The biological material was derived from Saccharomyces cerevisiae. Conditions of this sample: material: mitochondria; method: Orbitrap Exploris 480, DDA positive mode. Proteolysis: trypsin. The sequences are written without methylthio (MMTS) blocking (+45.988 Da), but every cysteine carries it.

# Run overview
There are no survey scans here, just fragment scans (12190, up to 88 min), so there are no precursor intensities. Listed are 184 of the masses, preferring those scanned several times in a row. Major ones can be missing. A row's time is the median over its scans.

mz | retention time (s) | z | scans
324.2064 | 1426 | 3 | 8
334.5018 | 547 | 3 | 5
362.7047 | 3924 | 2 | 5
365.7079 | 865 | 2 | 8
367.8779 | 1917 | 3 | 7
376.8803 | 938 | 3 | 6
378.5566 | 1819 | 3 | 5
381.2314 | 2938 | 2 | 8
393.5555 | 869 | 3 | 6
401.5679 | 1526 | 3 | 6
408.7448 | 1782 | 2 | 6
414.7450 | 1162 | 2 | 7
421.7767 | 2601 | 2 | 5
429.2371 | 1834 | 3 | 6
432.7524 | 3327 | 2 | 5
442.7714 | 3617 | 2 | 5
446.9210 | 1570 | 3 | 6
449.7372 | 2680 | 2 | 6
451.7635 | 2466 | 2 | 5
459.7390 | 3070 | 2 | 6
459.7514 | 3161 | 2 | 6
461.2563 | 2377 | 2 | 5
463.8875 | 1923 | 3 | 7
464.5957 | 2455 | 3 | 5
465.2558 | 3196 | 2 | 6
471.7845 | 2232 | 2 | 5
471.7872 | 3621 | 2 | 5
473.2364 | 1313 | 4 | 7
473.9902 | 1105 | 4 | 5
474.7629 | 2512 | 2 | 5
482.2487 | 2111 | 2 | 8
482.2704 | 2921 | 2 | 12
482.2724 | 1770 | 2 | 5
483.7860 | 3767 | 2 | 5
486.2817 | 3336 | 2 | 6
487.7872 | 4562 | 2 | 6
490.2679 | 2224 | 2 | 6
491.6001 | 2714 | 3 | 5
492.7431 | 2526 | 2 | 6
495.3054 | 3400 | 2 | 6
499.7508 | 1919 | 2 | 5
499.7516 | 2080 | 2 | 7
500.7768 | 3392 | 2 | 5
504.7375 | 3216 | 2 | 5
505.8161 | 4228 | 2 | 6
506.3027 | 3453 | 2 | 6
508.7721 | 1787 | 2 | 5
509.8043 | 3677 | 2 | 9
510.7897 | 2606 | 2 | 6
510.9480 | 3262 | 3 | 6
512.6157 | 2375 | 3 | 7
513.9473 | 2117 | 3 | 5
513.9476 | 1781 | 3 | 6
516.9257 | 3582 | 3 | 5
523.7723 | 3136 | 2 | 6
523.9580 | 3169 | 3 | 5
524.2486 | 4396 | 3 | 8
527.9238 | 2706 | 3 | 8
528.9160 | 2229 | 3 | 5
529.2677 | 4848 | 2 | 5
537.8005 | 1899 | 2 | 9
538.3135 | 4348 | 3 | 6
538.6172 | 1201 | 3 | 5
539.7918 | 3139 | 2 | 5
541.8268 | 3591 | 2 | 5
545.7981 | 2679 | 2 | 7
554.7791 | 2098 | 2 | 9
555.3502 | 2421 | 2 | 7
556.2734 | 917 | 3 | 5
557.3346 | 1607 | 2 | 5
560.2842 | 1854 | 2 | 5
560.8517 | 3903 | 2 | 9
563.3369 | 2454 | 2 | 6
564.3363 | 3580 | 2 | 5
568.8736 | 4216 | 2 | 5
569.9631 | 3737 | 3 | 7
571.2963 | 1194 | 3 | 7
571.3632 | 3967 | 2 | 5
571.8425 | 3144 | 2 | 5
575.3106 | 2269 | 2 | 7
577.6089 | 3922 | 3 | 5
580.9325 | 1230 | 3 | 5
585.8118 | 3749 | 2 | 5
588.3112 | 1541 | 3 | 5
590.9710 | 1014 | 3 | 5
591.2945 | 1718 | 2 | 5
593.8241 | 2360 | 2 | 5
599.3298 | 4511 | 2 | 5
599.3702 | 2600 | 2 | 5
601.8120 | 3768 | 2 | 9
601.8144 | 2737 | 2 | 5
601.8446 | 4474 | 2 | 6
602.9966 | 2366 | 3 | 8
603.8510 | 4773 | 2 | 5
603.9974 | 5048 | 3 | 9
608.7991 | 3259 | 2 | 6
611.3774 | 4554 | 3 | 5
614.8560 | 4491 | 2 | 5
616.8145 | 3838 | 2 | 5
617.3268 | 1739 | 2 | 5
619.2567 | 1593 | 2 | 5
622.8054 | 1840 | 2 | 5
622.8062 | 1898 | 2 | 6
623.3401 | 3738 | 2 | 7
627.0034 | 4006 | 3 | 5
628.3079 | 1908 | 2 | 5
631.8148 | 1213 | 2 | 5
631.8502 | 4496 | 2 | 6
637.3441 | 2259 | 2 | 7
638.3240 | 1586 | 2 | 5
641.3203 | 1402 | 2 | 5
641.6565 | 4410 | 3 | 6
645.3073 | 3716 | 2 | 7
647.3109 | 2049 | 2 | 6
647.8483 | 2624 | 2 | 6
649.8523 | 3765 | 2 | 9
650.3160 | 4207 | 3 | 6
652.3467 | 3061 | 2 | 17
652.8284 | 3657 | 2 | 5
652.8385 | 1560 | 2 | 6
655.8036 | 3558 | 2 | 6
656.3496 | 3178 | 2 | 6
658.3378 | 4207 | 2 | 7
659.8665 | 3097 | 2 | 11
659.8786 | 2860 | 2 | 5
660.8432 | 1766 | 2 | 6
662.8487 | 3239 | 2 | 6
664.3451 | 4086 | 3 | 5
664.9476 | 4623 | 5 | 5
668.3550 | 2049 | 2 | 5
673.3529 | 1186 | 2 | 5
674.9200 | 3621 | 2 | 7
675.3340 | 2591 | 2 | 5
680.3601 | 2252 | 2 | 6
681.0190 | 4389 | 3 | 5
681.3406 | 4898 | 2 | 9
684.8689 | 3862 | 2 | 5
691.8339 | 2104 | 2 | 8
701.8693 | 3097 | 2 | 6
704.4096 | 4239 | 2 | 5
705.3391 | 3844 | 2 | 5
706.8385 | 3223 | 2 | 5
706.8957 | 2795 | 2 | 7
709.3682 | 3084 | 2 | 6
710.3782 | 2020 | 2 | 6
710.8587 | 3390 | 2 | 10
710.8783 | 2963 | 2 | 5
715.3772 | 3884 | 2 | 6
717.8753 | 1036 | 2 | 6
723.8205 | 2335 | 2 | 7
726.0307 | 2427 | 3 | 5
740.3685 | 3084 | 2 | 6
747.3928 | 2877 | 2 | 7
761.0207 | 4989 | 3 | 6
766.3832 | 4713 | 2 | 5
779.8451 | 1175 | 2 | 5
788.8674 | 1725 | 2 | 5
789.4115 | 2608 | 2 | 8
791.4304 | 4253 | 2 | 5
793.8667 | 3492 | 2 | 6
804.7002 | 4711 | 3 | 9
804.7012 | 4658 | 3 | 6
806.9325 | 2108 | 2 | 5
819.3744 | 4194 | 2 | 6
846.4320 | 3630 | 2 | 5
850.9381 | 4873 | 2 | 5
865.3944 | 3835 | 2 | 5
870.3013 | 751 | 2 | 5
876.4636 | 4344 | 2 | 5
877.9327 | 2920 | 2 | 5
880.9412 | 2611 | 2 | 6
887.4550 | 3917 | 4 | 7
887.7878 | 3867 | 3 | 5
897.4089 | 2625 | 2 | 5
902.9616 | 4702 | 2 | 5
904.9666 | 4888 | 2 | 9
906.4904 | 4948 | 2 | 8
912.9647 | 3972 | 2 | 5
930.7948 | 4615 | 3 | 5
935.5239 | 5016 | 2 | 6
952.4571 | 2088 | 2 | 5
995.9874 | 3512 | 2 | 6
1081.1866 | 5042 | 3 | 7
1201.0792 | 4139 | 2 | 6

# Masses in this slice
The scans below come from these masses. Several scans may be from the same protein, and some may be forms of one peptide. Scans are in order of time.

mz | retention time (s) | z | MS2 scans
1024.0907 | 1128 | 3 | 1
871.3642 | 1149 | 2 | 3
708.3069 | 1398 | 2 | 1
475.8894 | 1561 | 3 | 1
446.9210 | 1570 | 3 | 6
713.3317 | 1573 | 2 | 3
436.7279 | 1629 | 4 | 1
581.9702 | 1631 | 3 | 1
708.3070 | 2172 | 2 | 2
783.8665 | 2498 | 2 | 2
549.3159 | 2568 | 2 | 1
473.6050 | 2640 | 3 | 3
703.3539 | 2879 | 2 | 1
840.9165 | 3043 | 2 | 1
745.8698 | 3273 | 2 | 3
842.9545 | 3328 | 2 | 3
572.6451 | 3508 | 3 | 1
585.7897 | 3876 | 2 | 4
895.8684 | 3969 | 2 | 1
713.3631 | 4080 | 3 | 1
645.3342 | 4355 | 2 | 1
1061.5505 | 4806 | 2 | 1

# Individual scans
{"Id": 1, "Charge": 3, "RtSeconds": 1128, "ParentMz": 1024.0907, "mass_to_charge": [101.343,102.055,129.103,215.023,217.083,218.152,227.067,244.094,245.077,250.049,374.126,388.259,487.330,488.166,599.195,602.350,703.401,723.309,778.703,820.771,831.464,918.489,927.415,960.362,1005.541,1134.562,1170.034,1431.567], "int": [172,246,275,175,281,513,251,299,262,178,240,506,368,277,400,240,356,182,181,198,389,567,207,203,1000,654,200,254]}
ID: EDENEDTTEKEEDENEESSQTDVGIAK (prob. 99%)
Identified fragments: 218.15 -> y2, 388.26 -> y4, 487.33 -> y5, 602.35 -> y6, 703.40 -> y7, 831.46 -> y8, 918.49 -> y9, 1005.54 -> y10, 1134.56 -> y11, 1170.03 -> y21²⁺, 245.08 -> b2, 374.13 -> b3, 488.17 -> b4, 129.10 -> y1-H2O, 227.07 -> b2-H2O, 599.20 -> b5-H2O, 1431.57 -> b12-H2O, 960.36 -> b16-NH3²⁺, 102.06 -> a1, 217.08 -> a2, 244.09 -> int(EN)

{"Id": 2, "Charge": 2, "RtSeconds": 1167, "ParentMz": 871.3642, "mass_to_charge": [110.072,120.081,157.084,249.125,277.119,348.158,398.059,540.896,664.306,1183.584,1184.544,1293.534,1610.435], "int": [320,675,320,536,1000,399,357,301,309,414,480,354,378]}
ID: FEATQEENEQEMEK (prob. 90%)
Identified fragments: 664.31 -> y5, 1293.53 -> y10, 277.12 -> b2, 348.16 -> b3, 249.13 -> a2, 120.08 -> immonium F

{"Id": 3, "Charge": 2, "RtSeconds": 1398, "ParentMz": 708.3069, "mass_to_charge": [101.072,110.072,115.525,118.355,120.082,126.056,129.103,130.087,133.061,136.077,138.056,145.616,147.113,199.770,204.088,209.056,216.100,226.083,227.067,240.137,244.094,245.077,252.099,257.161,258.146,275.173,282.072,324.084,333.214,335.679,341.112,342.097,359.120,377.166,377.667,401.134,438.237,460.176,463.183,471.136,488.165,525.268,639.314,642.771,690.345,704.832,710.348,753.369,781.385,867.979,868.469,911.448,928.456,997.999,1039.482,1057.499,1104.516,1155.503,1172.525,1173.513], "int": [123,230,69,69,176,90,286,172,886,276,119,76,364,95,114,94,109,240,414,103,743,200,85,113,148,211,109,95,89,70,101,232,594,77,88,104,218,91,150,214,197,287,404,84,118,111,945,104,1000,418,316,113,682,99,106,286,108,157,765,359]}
ID: DQDEFAANSYQK (prob. 99%)
Identified fragments: 147.11 -> y1, 275.17 -> y2, 438.24 -> y3, 525.27 -> y4, 639.31 -> y5, 710.35 -> y6, 781.39 -> y7, 928.46 -> y8, 1057.50 -> y9, 1172.53 -> y10, 244.09 -> b2, 359.12 -> b3, 488.17 -> b4, 129.10 -> y1-H2O, 130.09 -> y1-NH3, 257.16 -> y2-H2O, 258.15 -> y2-NH3, 1039.48 -> y9-H2O, 1155.50 -> y10-NH3, 226.08 -> b2-H2O, 227.07 -> b2-NH3, 341.11 -> b3-H2O, 342.10 -> b3-NH3, 471.14 -> b4-NH3, 216.10 -> a2, 245.08 -> int(DE), 463.18 -> int(DEFA), 101.07 -> immonium Q, 120.08 -> immonium F, 136.08 -> immonium Y

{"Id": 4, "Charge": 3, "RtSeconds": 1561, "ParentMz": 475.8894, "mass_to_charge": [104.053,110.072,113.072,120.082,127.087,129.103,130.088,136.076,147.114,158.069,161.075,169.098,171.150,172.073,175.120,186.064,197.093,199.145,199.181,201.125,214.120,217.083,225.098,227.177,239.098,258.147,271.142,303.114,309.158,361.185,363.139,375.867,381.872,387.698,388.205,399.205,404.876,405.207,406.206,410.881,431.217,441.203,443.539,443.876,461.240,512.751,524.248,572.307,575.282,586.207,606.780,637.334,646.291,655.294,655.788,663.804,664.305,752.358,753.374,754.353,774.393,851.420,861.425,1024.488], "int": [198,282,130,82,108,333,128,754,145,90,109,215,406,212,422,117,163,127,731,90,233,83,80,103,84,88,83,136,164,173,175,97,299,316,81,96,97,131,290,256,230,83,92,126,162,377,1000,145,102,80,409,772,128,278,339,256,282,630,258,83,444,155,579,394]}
ID: VNGMYSHIYGER (prob. 99%)
Identified fragments: 175.12 -> y1, 361.19 -> y3, 524.25 -> y4, 637.33 -> y5, 774.39 -> y6, 387.70 -> y6²⁺, 861.43 -> y7, 431.22 -> y7²⁺, 1024.49 -> y8, 512.75 -> y8²⁺, 606.78 -> y10²⁺, 663.80 -> y11²⁺, 214.12 -> b2, 271.14 -> b3, 655.29 -> y11-NH3²⁺, 197.09 -> b2-NH3, 172.07 -> int(NG), 225.10 -> int(SH), 303.11 -> int(NGM), 104.05 -> immonium M, 110.07 -> immonium H, 136.08 -> immonium Y, 664.31 -> y11²⁺ 13C

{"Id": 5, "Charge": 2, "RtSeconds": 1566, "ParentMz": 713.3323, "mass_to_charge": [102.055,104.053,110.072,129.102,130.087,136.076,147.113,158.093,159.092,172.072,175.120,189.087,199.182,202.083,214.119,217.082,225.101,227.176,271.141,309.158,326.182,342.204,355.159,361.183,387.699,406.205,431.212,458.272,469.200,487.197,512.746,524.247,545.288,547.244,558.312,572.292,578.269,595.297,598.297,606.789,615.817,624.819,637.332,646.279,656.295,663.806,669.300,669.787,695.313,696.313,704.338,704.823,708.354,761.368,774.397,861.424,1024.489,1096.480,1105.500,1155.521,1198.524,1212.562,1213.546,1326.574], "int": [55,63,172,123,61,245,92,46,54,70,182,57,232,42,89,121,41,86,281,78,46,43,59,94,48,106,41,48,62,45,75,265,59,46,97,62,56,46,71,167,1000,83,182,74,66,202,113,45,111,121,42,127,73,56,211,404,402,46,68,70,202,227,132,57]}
Same neutral mass as scan 4, at another charge and at about the same time. The peaks in common include scan 4's y5, y6, y6²⁺, y7, y7²⁺, y8, y8²⁺ and y11²⁺.
ID: VNGMYSHIYGER (prob. 99%)
Identified fragments: 175.12 -> y1, 361.18 -> y3, 524.25 -> y4, 637.33 -> y5, 774.40 -> y6, 387.70 -> y6²⁺, 861.42 -> y7, 431.21 -> y7²⁺, 1024.49 -> y8, 512.75 -> y8²⁺, 1155.52 -> y9, 578.27 -> y9²⁺, 1212.56 -> y10, 1326.57 -> y11, 663.81 -> y11²⁺, 214.12 -> b2, 271.14 -> b3, 158.09 -> y1-NH3, 704.34 -> parent-H2O²⁺, 704.82 -> parent-NH3²⁺, 172.07 -> int(NG), 225.10 -> int(SH), 102.06 -> immonium E, 104.05 -> immonium M, 110.07 -> immonium H, 136.08 -> immonium Y

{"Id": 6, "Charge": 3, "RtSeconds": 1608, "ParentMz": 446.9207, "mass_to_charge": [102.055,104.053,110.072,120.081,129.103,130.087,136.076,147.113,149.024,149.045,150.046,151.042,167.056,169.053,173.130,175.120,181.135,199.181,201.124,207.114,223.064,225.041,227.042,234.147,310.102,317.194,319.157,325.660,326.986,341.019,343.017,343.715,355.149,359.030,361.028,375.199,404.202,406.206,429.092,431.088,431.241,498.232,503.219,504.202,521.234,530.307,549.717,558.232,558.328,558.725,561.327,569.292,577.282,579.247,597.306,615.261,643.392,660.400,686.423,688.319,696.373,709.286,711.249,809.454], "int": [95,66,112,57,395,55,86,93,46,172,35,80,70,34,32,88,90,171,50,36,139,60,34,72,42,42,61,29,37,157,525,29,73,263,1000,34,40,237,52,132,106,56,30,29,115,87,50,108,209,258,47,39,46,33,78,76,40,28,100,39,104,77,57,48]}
ID: RPEDVVIVAANR (prob. 90%)
Identified fragments: 175.12 -> y1, 431.24 -> y4, 530.31 -> y5, 643.39 -> y6, 498.23 -> b4, 597.31 -> b5, 696.37 -> b6, 809.45 -> b7, 102.06 -> immonium E

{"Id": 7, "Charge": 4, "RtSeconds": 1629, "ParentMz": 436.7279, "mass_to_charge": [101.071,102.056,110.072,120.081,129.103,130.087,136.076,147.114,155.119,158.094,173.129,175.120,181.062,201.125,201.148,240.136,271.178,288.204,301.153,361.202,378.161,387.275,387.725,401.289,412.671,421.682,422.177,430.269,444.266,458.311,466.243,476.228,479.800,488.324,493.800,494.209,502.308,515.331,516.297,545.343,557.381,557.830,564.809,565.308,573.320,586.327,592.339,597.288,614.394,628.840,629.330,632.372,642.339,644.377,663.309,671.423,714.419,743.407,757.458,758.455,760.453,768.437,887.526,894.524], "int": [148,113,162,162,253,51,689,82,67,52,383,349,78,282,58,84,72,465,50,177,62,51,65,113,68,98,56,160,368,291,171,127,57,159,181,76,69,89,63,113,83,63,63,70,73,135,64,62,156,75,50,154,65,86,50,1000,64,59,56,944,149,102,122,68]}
ID: ENNLQNHHIENILR (prob. 99%)
Identified fragments: 175.12 -> y1, 288.20 -> y2, 401.29 -> y3, 201.15 -> y3²⁺, 515.33 -> y4, 644.38 -> y5, 757.46 -> y6, 894.52 -> y7, 516.30 -> y8²⁺, 573.32 -> y9²⁺, 158.09 -> y1-NH3, 271.18 -> y2-NH3, 564.81 -> y9-NH3²⁺, 628.84 -> y10-NH3²⁺, 663.31 -> b11-H2O²⁺, 102.06 -> a1, 101.07 -> immonium Q, 110.07 -> immonium H, 565.31 -> y9-NH3²⁺ 13C

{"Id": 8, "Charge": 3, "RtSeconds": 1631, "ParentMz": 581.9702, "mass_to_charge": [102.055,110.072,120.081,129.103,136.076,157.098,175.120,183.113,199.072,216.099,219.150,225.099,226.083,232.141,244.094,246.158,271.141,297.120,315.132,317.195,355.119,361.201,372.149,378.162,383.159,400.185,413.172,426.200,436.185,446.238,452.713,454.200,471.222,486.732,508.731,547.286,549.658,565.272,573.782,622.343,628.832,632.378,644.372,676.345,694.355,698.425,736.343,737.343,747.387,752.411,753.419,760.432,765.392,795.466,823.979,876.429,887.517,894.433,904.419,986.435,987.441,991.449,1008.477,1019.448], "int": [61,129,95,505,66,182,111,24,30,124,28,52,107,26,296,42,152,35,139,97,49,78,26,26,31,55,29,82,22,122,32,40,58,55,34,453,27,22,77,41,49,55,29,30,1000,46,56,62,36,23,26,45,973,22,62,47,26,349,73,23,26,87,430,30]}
ID: ENNLQNHHIENILR (prob. 85%)
Identified fragments: 175.12 -> y1, 644.37 -> y5, 244.09 -> b2, 471.22 -> b4, 987.44 -> b8, 628.83 -> y10-NH3²⁺, 226.08 -> b2-H2O, 454.20 -> b4-NH3, 102.06 -> a1, 216.10 -> a2, 110.07 -> immonium H

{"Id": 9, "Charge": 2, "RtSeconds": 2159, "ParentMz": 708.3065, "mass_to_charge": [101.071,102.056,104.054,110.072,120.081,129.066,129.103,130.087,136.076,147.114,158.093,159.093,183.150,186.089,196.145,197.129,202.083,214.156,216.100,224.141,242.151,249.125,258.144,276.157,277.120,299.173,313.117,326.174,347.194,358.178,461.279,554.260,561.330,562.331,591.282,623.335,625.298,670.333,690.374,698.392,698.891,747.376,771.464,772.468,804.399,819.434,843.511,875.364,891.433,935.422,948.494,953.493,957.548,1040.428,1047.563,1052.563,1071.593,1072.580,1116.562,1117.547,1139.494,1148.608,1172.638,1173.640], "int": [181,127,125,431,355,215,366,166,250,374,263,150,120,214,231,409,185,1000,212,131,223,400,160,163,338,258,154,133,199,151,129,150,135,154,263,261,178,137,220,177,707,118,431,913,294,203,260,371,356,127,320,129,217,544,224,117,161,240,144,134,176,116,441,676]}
ID: EFVCSGGVSSNQR (prob. 99%)
Identified fragments: 591.28 -> y5, 747.38 -> y7, 804.40 -> y8, 891.43 -> y9, 1040.43 -> y10, 1139.49 -> y11, 277.12 -> b2, 158.09 -> y1-NH3, 358.18 -> b3-H2O, 102.06 -> a1, 249.13 -> a2, 202.08 -> int(SGG), 101.07 -> immonium Q, 120.08 -> immonium F

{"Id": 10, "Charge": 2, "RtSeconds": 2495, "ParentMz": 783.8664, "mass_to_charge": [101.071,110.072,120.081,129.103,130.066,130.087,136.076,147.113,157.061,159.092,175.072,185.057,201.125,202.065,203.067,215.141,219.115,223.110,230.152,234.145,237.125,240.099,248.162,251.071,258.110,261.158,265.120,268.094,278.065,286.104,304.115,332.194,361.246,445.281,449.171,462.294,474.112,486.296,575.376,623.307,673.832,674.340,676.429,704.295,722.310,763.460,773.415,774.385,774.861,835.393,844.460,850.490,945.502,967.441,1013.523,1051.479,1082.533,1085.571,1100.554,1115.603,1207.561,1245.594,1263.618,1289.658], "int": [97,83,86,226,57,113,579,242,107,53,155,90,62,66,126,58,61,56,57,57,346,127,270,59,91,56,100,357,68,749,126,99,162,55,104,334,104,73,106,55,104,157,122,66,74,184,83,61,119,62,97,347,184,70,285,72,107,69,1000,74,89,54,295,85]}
ID: QCSSGLTAVNDIANK (prob. 99%)
Identified fragments: 147.11 -> y1, 261.16 -> y2, 332.19 -> y3, 445.28 -> y4, 674.34 -> y6, 773.42 -> y7, 844.46 -> y8, 945.50 -> y9, 1115.60 -> y11, 1289.66 -> y13, 278.07 -> b2, 129.10 -> y1-H2O, 130.09 -> y1-NH3, 101.07 -> a1, 774.86 -> parent-H2O²⁺

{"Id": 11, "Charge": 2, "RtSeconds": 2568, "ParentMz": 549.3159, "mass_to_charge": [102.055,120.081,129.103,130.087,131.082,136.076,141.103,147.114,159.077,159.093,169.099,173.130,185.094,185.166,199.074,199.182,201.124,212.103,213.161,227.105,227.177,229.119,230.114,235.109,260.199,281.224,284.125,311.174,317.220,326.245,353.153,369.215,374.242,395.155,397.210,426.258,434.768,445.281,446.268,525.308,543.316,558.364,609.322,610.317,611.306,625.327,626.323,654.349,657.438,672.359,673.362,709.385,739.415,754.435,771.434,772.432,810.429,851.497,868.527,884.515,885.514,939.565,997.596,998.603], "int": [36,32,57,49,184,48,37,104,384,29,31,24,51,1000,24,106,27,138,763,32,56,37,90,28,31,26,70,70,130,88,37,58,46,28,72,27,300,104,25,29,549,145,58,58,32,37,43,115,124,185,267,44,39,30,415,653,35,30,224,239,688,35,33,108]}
ID: SAAPNVLANLK (prob. 90%)
Identified fragments: 147.11 -> y1, 260.20 -> y2, 374.24 -> y3, 445.28 -> y4, 558.36 -> y5, 657.44 -> y6, 868.53 -> y8, 434.77 -> y8²⁺, 939.57 -> y9, 159.08 -> b2, 230.11 -> b3, 129.10 -> y1-H2O, 130.09 -> y1-NH3, 851.50 -> y8-NH3, 426.26 -> y8-NH3²⁺, 212.10 -> b3-H2O, 131.08 -> a2, 311.17 -> int(PNV)

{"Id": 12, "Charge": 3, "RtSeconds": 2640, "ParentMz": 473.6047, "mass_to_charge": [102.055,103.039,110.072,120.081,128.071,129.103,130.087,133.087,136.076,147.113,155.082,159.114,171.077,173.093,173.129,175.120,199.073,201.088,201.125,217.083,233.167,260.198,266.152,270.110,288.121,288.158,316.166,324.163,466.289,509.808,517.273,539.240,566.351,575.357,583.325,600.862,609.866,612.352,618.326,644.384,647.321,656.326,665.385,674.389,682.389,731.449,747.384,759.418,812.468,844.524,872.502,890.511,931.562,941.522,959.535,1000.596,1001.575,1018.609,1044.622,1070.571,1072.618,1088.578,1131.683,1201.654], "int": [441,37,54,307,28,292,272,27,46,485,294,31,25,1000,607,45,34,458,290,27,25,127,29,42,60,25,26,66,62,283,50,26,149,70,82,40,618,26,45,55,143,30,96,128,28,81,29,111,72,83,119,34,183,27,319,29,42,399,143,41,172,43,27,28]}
ID: AESLSSIRPAFIK (prob. 99%)
Identified fragments: 147.11 -> y1, 260.20 -> y2, 575.36 -> y5, 731.45 -> y6, 466.29 -> y8²⁺, 1018.61 -> y9, 509.81 -> y9²⁺, 1131.68 -> y10, 566.35 -> y10²⁺, 609.87 -> y11²⁺, 674.39 -> y12²⁺, 201.09 -> b2, 288.12 -> b3, 941.52 -> b9, 129.10 -> y1-H2O, 130.09 -> y1-NH3, 1000.60 -> y9-H2O, 1001.58 -> y9-NH3, 600.86 -> y11-H2O²⁺, 665.39 -> y12-H2O²⁺, 270.11 -> b3-H2O, 173.09 -> a2, 173.13 -> int(SL-CO), 199.07 -> int(ES-H2O), 201.13 -> int(SL), 217.08 -> int(ES), 288.16 -> int(SLS), 316.17 -> int(PAF), 102.06 -> immonium E, 120.08 -> immonium F

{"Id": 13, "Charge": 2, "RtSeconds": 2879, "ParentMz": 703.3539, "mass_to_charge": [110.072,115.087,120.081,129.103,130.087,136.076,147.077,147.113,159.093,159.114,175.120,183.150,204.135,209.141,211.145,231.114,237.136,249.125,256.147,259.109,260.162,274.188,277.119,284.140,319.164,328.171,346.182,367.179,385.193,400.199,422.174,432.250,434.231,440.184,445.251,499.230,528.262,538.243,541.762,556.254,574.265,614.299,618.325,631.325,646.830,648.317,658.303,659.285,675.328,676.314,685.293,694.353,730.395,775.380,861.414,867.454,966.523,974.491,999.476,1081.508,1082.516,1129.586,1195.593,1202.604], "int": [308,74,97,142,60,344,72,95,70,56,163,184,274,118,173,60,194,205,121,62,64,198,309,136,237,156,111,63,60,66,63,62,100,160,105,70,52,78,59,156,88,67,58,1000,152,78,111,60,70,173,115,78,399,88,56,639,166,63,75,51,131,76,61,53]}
ID: EFYVHVPMEVR (prob. 90%)
Identified fragments: 175.12 -> y1, 274.19 -> y2, 631.33 -> y5, 730.40 -> y6, 867.45 -> y7, 434.23 -> y7²⁺, 966.52 -> y8, 1129.59 -> y9, 277.12 -> b2, 440.18 -> b3, 676.31 -> b5, 775.38 -> b6, 614.30 -> y5-NH3, 259.11 -> b2-H2O, 422.17 -> b3-H2O, 658.30 -> b5-H2O, 249.13 -> a2, 648.32 -> a5, 694.35 -> parent-H2O²⁺, 209.14 -> int(VH-CO), 237.14 -> int(VH), 328.17 -> int(VPM), 400.20 -> int(YVH), 110.07 -> immonium H, 120.08 -> immonium F, 136.08 -> immonium Y

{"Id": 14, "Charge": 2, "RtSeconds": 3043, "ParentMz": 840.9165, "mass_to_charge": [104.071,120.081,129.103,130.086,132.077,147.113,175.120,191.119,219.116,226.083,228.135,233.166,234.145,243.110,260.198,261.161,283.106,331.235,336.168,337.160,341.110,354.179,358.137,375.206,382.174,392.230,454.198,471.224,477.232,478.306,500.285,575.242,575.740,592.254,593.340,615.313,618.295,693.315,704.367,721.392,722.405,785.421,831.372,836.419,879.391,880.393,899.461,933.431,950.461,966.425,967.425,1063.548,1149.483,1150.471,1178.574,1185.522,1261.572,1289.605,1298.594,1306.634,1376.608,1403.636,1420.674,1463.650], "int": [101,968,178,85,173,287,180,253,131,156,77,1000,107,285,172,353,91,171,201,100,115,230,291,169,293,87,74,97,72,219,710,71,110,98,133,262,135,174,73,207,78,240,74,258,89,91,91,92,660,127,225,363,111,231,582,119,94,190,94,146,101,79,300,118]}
ID: FINQDINDQDFALK (prob. 99%)
Identified fragments: 147.11 -> y1, 260.20 -> y2, 331.24 -> y3, 478.31 -> y4, 721.39 -> y6, 836.42 -> y7, 950.46 -> y8, 1063.55 -> y9, 1178.57 -> y10, 1306.63 -> y11, 1420.67 -> y12, 261.16 -> b2, 375.21 -> b3, 618.30 -> b5, 129.10 -> y1-H2O, 130.09 -> y1-NH3, 704.37 -> y6-NH3, 933.43 -> y8-NH3, 1289.61 -> y11-NH3, 1185.52 -> b10-H2O, 1403.64 -> b12-H2O, 233.17 -> a2, 191.12 -> int(FA-CO), 219.12 -> int(FA), 228.14 -> int(IN), 243.11 -> int(NQ), 358.14 -> int(NQD), 471.22 -> int(INQD), 120.08 -> immonium F

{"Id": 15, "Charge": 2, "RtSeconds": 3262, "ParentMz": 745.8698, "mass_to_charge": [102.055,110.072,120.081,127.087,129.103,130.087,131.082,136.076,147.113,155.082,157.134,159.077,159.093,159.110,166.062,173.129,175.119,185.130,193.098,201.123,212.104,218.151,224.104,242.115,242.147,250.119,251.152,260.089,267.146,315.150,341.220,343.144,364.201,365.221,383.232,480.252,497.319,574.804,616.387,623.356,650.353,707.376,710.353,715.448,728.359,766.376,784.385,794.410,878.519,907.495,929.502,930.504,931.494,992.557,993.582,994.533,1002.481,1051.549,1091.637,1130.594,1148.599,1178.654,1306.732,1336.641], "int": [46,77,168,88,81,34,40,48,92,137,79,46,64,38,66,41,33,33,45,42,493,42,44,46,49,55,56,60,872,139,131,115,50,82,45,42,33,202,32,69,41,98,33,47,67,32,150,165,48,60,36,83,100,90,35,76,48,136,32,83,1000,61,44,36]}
ID: GPGMPGSLSGGLDFAK (prob. 99%)
Identified fragments: 147.11 -> y1, 218.15 -> y2, 365.22 -> y3, 480.25 -> y4, 650.35 -> y6, 707.38 -> y7, 794.41 -> y8, 907.50 -> y9, 994.53 -> y10, 1051.55 -> y11, 1148.60 -> y12, 574.80 -> y12²⁺, 155.08 -> b2, 212.10 -> b3, 343.14 -> b4, 129.10 -> y1-H2O, 130.09 -> y1-NH3, 201.12 -> y2-NH3, 1130.59 -> y12-H2O, 127.09 -> a2, 315.15 -> a4, 224.10 -> int(PGS-H2O), 242.12 -> int(PGS), 120.08 -> immonium F

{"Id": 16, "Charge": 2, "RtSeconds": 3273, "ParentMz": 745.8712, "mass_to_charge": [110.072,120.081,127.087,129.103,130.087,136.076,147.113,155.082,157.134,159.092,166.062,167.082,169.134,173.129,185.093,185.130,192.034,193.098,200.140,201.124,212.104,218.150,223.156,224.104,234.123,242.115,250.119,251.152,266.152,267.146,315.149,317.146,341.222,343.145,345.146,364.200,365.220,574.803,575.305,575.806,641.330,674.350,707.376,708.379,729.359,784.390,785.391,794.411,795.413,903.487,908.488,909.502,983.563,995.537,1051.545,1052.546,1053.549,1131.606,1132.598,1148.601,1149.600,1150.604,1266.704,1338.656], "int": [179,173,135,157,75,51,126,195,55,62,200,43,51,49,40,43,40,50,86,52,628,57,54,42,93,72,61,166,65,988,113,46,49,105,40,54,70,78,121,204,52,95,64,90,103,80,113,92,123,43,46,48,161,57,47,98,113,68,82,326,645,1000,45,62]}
The same precursor as scan 15 and at about the same time. Shared peaks include that scan's y1, y2, y3, y7, y8, y11, y12 and y12²⁺.
ID: GPGMPGSLSGGLDFAK (prob. 99%)
Identified fragments: 147.11 -> y1, 218.15 -> y2, 365.22 -> y3, 707.38 -> y7, 794.41 -> y8, 1051.55 -> y11, 1148.60 -> y12, 574.80 -> y12²⁺, 155.08 -> b2, 212.10 -> b3, 343.15 -> b4, 129.10 -> y1-H2O, 130.09 -> y1-NH3, 200.14 -> y2-H2O, 201.12 -> y2-NH3, 127.09 -> a2, 315.15 -> a4, 224.10 -> int(PGS-H2O), 242.12 -> int(PGS), 120.08 -> immonium F

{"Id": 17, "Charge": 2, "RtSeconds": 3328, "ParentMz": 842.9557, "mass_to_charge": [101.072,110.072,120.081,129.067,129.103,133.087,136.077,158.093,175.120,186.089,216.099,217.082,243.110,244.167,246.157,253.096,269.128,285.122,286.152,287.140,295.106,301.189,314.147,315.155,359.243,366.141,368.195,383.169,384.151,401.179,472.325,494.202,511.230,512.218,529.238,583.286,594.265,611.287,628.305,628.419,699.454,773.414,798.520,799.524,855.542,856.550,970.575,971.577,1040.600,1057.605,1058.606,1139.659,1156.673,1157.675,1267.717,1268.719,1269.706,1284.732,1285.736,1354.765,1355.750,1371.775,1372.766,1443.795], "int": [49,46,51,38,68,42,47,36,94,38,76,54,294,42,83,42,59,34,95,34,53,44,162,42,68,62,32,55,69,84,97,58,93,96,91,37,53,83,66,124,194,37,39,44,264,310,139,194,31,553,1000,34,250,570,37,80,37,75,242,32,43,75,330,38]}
ID: AGNASQVSDGVAGVLLAR (prob. 99%)
Identified fragments: 175.12 -> y1, 246.16 -> y2, 359.24 -> y3, 472.33 -> y4, 628.42 -> y6, 699.45 -> y7, 798.52 -> y8, 855.54 -> y9, 970.58 -> y10, 1057.61 -> y11, 1156.67 -> y12, 1284.73 -> y13, 1371.78 -> y14, 129.07 -> b2, 243.11 -> b3, 314.15 -> b4, 401.18 -> b5, 529.24 -> b6, 628.31 -> b7, 158.09 -> y1-NH3, 383.17 -> b5-H2O, 384.15 -> b5-NH3, 511.23 -> b6-H2O, 101.07 -> a2, 286.15 -> a4, 186.09 -> int(NA), 216.10 -> int(SQ)

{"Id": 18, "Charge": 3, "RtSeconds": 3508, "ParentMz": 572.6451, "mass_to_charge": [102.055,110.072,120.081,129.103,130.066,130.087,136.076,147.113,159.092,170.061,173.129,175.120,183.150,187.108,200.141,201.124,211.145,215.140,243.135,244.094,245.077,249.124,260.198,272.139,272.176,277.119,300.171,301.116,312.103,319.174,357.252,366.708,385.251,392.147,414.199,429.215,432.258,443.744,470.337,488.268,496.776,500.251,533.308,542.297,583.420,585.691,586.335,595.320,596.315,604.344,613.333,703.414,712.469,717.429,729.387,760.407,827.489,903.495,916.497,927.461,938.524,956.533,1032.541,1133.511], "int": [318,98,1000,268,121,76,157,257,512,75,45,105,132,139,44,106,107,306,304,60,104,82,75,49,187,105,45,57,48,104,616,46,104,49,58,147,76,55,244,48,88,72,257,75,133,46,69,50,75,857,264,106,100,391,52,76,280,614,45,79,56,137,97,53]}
ID: AKNEGLFEDEILPIK (prob. 99%)
Identified fragments: 147.11 -> y1, 260.20 -> y2, 357.25 -> y3, 470.34 -> y4, 583.42 -> y5, 712.47 -> y6, 827.49 -> y7, 956.53 -> y8, 200.14 -> b2, 500.25 -> b5, 613.33 -> b6, 760.41 -> b7, 1133.51 -> b10, 129.10 -> y1-H2O, 130.09 -> y1-NH3, 938.52 -> y8-H2O, 595.32 -> b6-H2O, 596.32 -> b6-NH3, 301.12 -> int(NEG), 392.15 -> int(FED), 414.20 -> int(NEGL), 429.22 -> int(KNEG), 102.06 -> immonium E, 120.08 -> immonium F

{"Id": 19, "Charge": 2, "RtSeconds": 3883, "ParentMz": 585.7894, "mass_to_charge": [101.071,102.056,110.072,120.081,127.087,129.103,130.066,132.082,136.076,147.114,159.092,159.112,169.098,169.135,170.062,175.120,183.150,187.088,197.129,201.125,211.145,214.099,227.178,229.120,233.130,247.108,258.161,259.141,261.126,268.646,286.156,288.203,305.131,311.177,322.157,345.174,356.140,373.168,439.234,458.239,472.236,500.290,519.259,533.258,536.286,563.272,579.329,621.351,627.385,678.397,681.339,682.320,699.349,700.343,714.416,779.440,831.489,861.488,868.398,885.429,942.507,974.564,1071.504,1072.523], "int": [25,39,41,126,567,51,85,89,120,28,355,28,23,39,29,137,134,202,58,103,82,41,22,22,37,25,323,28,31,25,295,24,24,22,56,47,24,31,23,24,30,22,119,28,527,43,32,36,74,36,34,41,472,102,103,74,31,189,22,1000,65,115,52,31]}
ID: VWWYPYTR (prob. 99%)
Identified fragments: 175.12 -> y1, 439.23 -> y3, 536.29 -> y4, 268.65 -> y4²⁺, 699.35 -> y5, 885.43 -> y6, 1071.50 -> y7, 286.16 -> b2, 472.24 -> b3, 259.14 -> y2-NH3, 519.26 -> y4-NH3, 681.34 -> y5-H2O, 682.32 -> y5-NH3, 868.40 -> y6-NH3, 258.16 -> a2, 233.13 -> int(YP-CO), 261.13 -> int(YP), 345.17 -> int(WW-CO), 373.17 -> int(WW), 136.08 -> immonium Y, 159.09 -> immonium W
Probably co-isolated: DIYTVSFGIR [z=2] - 229.12 -> b2, 288.20 -> y2, 579.33 -> y5, 678.40 -> y6, 779.44 -> y7, 942.51 -> y8

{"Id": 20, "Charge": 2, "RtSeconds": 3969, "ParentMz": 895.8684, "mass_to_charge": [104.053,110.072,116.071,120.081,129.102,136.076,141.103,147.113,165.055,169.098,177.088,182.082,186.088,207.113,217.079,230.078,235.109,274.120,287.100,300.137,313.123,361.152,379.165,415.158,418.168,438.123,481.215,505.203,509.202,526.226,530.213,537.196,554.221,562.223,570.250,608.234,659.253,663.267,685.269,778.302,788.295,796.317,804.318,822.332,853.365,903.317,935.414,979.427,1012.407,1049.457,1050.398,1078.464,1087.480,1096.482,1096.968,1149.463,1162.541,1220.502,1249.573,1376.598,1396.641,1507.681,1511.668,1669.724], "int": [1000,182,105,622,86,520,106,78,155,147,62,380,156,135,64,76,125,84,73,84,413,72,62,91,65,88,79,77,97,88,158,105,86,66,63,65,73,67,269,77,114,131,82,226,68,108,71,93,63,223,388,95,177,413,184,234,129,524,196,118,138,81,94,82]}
ID: ANNDGVAVFDEECSFK (prob. 99%)
Identified fragments: 147.11 -> y1, 530.21 -> y4, 659.25 -> y5, 788.30 -> y6, 903.32 -> y7, 1050.40 -> y8, 1149.46 -> y9, 1220.50 -> y10, 1376.60 -> y12, 186.09 -> b2, 415.16 -> b4, 129.10 -> y1-H2O, 554.22 -> b6-NH3, 287.10 -> int(NDG), 120.08 -> immonium F

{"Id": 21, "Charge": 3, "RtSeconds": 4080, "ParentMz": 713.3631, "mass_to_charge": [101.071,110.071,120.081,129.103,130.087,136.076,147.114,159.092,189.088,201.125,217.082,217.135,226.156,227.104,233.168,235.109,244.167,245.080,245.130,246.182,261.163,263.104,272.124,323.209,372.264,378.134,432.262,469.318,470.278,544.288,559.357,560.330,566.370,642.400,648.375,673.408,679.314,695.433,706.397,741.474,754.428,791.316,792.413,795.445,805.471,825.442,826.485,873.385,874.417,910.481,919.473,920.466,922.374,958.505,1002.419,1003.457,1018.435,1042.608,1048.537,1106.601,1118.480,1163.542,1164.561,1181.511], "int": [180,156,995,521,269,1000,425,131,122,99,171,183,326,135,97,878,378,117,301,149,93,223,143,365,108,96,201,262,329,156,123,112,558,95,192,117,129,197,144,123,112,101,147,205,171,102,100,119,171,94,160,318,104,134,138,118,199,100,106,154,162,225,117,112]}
ID: VGQIDIGLALGVESM[Oxidation]TNNYK (prob. 60%)
Identified fragments: 147.11 -> y1, 873.39 -> y7, 1002.42 -> y8, 130.09 -> y1-NH3, 129.10 -> a2, 101.07 -> immonium Q, 136.08 -> immonium Y

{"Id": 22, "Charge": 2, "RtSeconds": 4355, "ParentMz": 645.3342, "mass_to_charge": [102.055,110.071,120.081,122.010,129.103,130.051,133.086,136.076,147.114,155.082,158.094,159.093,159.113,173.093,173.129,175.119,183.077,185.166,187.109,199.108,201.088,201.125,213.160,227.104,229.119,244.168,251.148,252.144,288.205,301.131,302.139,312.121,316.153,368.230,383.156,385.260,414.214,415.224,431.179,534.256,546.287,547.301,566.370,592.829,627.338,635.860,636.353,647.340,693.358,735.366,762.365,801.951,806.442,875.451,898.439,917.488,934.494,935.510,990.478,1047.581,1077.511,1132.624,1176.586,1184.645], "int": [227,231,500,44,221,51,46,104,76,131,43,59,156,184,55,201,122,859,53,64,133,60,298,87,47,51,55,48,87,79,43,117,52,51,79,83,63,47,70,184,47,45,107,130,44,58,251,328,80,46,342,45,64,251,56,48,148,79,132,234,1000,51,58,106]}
ID: LVSDLDICPIR (prob. 99%)
Identified fragments: 175.12 -> y1, 288.21 -> y2, 385.26 -> y3, 534.26 -> y4, 647.34 -> y5, 762.37 -> y6, 875.45 -> y7, 990.48 -> y8, 1077.51 -> y9, 1176.59 -> y10, 213.16 -> b2, 415.22 -> b4, 158.09 -> y1-NH3, 368.23 -> y3-NH3, 185.17 -> a2, 159.11 -> int(VS-CO), 187.11 -> int(VS), 201.13 -> int(DL-CO), 229.12 -> int(DL), 302.14 -> int(VSD), 316.15 -> int(SDL), 431.18 -> int(SDLD)

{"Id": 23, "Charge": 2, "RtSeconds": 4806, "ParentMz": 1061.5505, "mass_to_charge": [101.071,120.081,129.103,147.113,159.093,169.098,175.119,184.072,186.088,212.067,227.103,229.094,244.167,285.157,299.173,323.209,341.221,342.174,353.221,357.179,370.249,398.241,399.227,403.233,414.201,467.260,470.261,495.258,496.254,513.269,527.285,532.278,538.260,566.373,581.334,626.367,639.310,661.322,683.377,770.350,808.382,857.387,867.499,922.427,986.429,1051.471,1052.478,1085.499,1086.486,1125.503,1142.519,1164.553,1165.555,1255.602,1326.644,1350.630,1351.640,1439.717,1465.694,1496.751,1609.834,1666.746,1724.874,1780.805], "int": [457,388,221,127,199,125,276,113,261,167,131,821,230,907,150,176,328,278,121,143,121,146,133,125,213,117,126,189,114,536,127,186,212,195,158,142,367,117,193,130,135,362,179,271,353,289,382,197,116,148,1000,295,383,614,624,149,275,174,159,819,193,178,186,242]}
ID: VGQIDIGLALGVESMTNNYK (prob. 99%)
Identified fragments: 147.11 -> y1, 538.26 -> y4, 639.31 -> y5, 770.35 -> y6, 857.39 -> y7, 986.43 -> y8, 1085.50 -> y9, 1142.52 -> y10, 1255.60 -> y11, 1326.64 -> y12, 1439.72 -> y13, 1496.75 -> y14, 1609.83 -> y15, 1724.87 -> y16, 285.16 -> b3, 398.24 -> b4, 513.27 -> b5, 683.38 -> b7, 867.50 -> b9, 1125.50 -> y10-NH3, 495.26 -> b5-H2O, 129.10 -> a2, 370.25 -> a4, 186.09 -> int(GQ), 299.17 -> int(GQI), 341.22 -> int(ALGV), 357.18 -> int(QID), 399.23 -> int(IDIG), 414.20 -> int(GQID), 470.26 -> int(QIDI), 101.07 -> immonium Q
Probably co-isolated: NNINSNNWLENFEELDR [z=2] - 175.12 -> y1, 229.09 -> b2, 403.23 -> y3, 532.28 -> y4, 661.32 -> y5, 808.38 -> y6, 922.43 -> y7, 1051.47 -> y8, 1164.55 -> y9, 1350.63 -> y10

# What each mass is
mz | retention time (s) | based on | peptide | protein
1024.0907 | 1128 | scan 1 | EDENEDTTEKEEDENEESSQTDVGIAK | TCB3
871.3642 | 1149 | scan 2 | FEATQEENEQEMEK | TCB3
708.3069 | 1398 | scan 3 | DQDEFAANSYQK | POT1
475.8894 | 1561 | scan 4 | VNGMYSHIYGER | YIM1
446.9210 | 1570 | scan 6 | RPEDVVIVAANR | POT1
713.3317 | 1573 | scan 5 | VNGMYSHIYGER | YIM1
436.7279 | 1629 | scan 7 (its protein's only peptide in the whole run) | ENNLQNHHIENILR | MRX5 (rests on one peptide)
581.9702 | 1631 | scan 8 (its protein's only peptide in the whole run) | ENNLQNHHIENILR | MRX5 (rests on one peptide)
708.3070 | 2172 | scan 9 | EFVCSGGVSSNQR | QRI7
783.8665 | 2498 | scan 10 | QCSSGLTAVNDIANK | POT1
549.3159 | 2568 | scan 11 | SAAPNVLANLK | QRI7
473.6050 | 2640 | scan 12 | AESLSSIRPAFIK | POT1
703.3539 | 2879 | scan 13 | EFYVHVPMEVR | ALO1
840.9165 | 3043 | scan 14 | FINQDINDQDFALK | QRI7
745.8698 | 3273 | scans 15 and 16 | GPGMPGSLSGGLDFAK | QRI7
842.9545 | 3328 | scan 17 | AGNASQVSDGVAGVLLAR | POT1
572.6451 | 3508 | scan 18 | AKNEGLFEDEILPIK | POT1
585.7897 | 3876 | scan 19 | VWWYPYTR | ALO1
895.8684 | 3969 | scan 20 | ANNDGVAVFDEECSFK | TCB3
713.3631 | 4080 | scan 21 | VGQIDIGLALGVESM[Oxidation]TNNYK (uncertain) | POT1, if the peptide is right
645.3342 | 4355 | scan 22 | LVSDLDICPIR | QRI7
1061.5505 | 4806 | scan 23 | VGQIDIGLALGVESMTNNYK | POT1

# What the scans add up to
- Scans 1, 2 and 20: 3 peptides of Tricalbin-3 (TCB3, Q03640). These scans cover residues 640-666, 958-971 and 1454-1469 of its 1545 residues.
- Scans 3, 6, 10, 12, 17, 18 and 23: 7 peptides of 3-ketoacyl-CoA thiolase, peroxisomal (POT1, P27796). These scans cover residues 32-43, 124-138, 141-160, 203-214, 218-232, 251-263 and 270-287 of its 417 residues. Scan 21 may belong here too.
- Scans 9, 11, 14, 15, 16 and 22: 5 peptides of tRNA N6-adenosine threonylcarbamoyltransferase, mitochondrial (QRI7, P43122). These scans cover residues 56-66, 115-130, 223-236, 319-331 and 379-389 of its 407 residues.
- Scans 13 and 19: 2 peptides of D-arabinono-1,4-lactone oxidase (ALO1, P54783). These scans cover residues 224-231 and 348-358 of its 526 residues.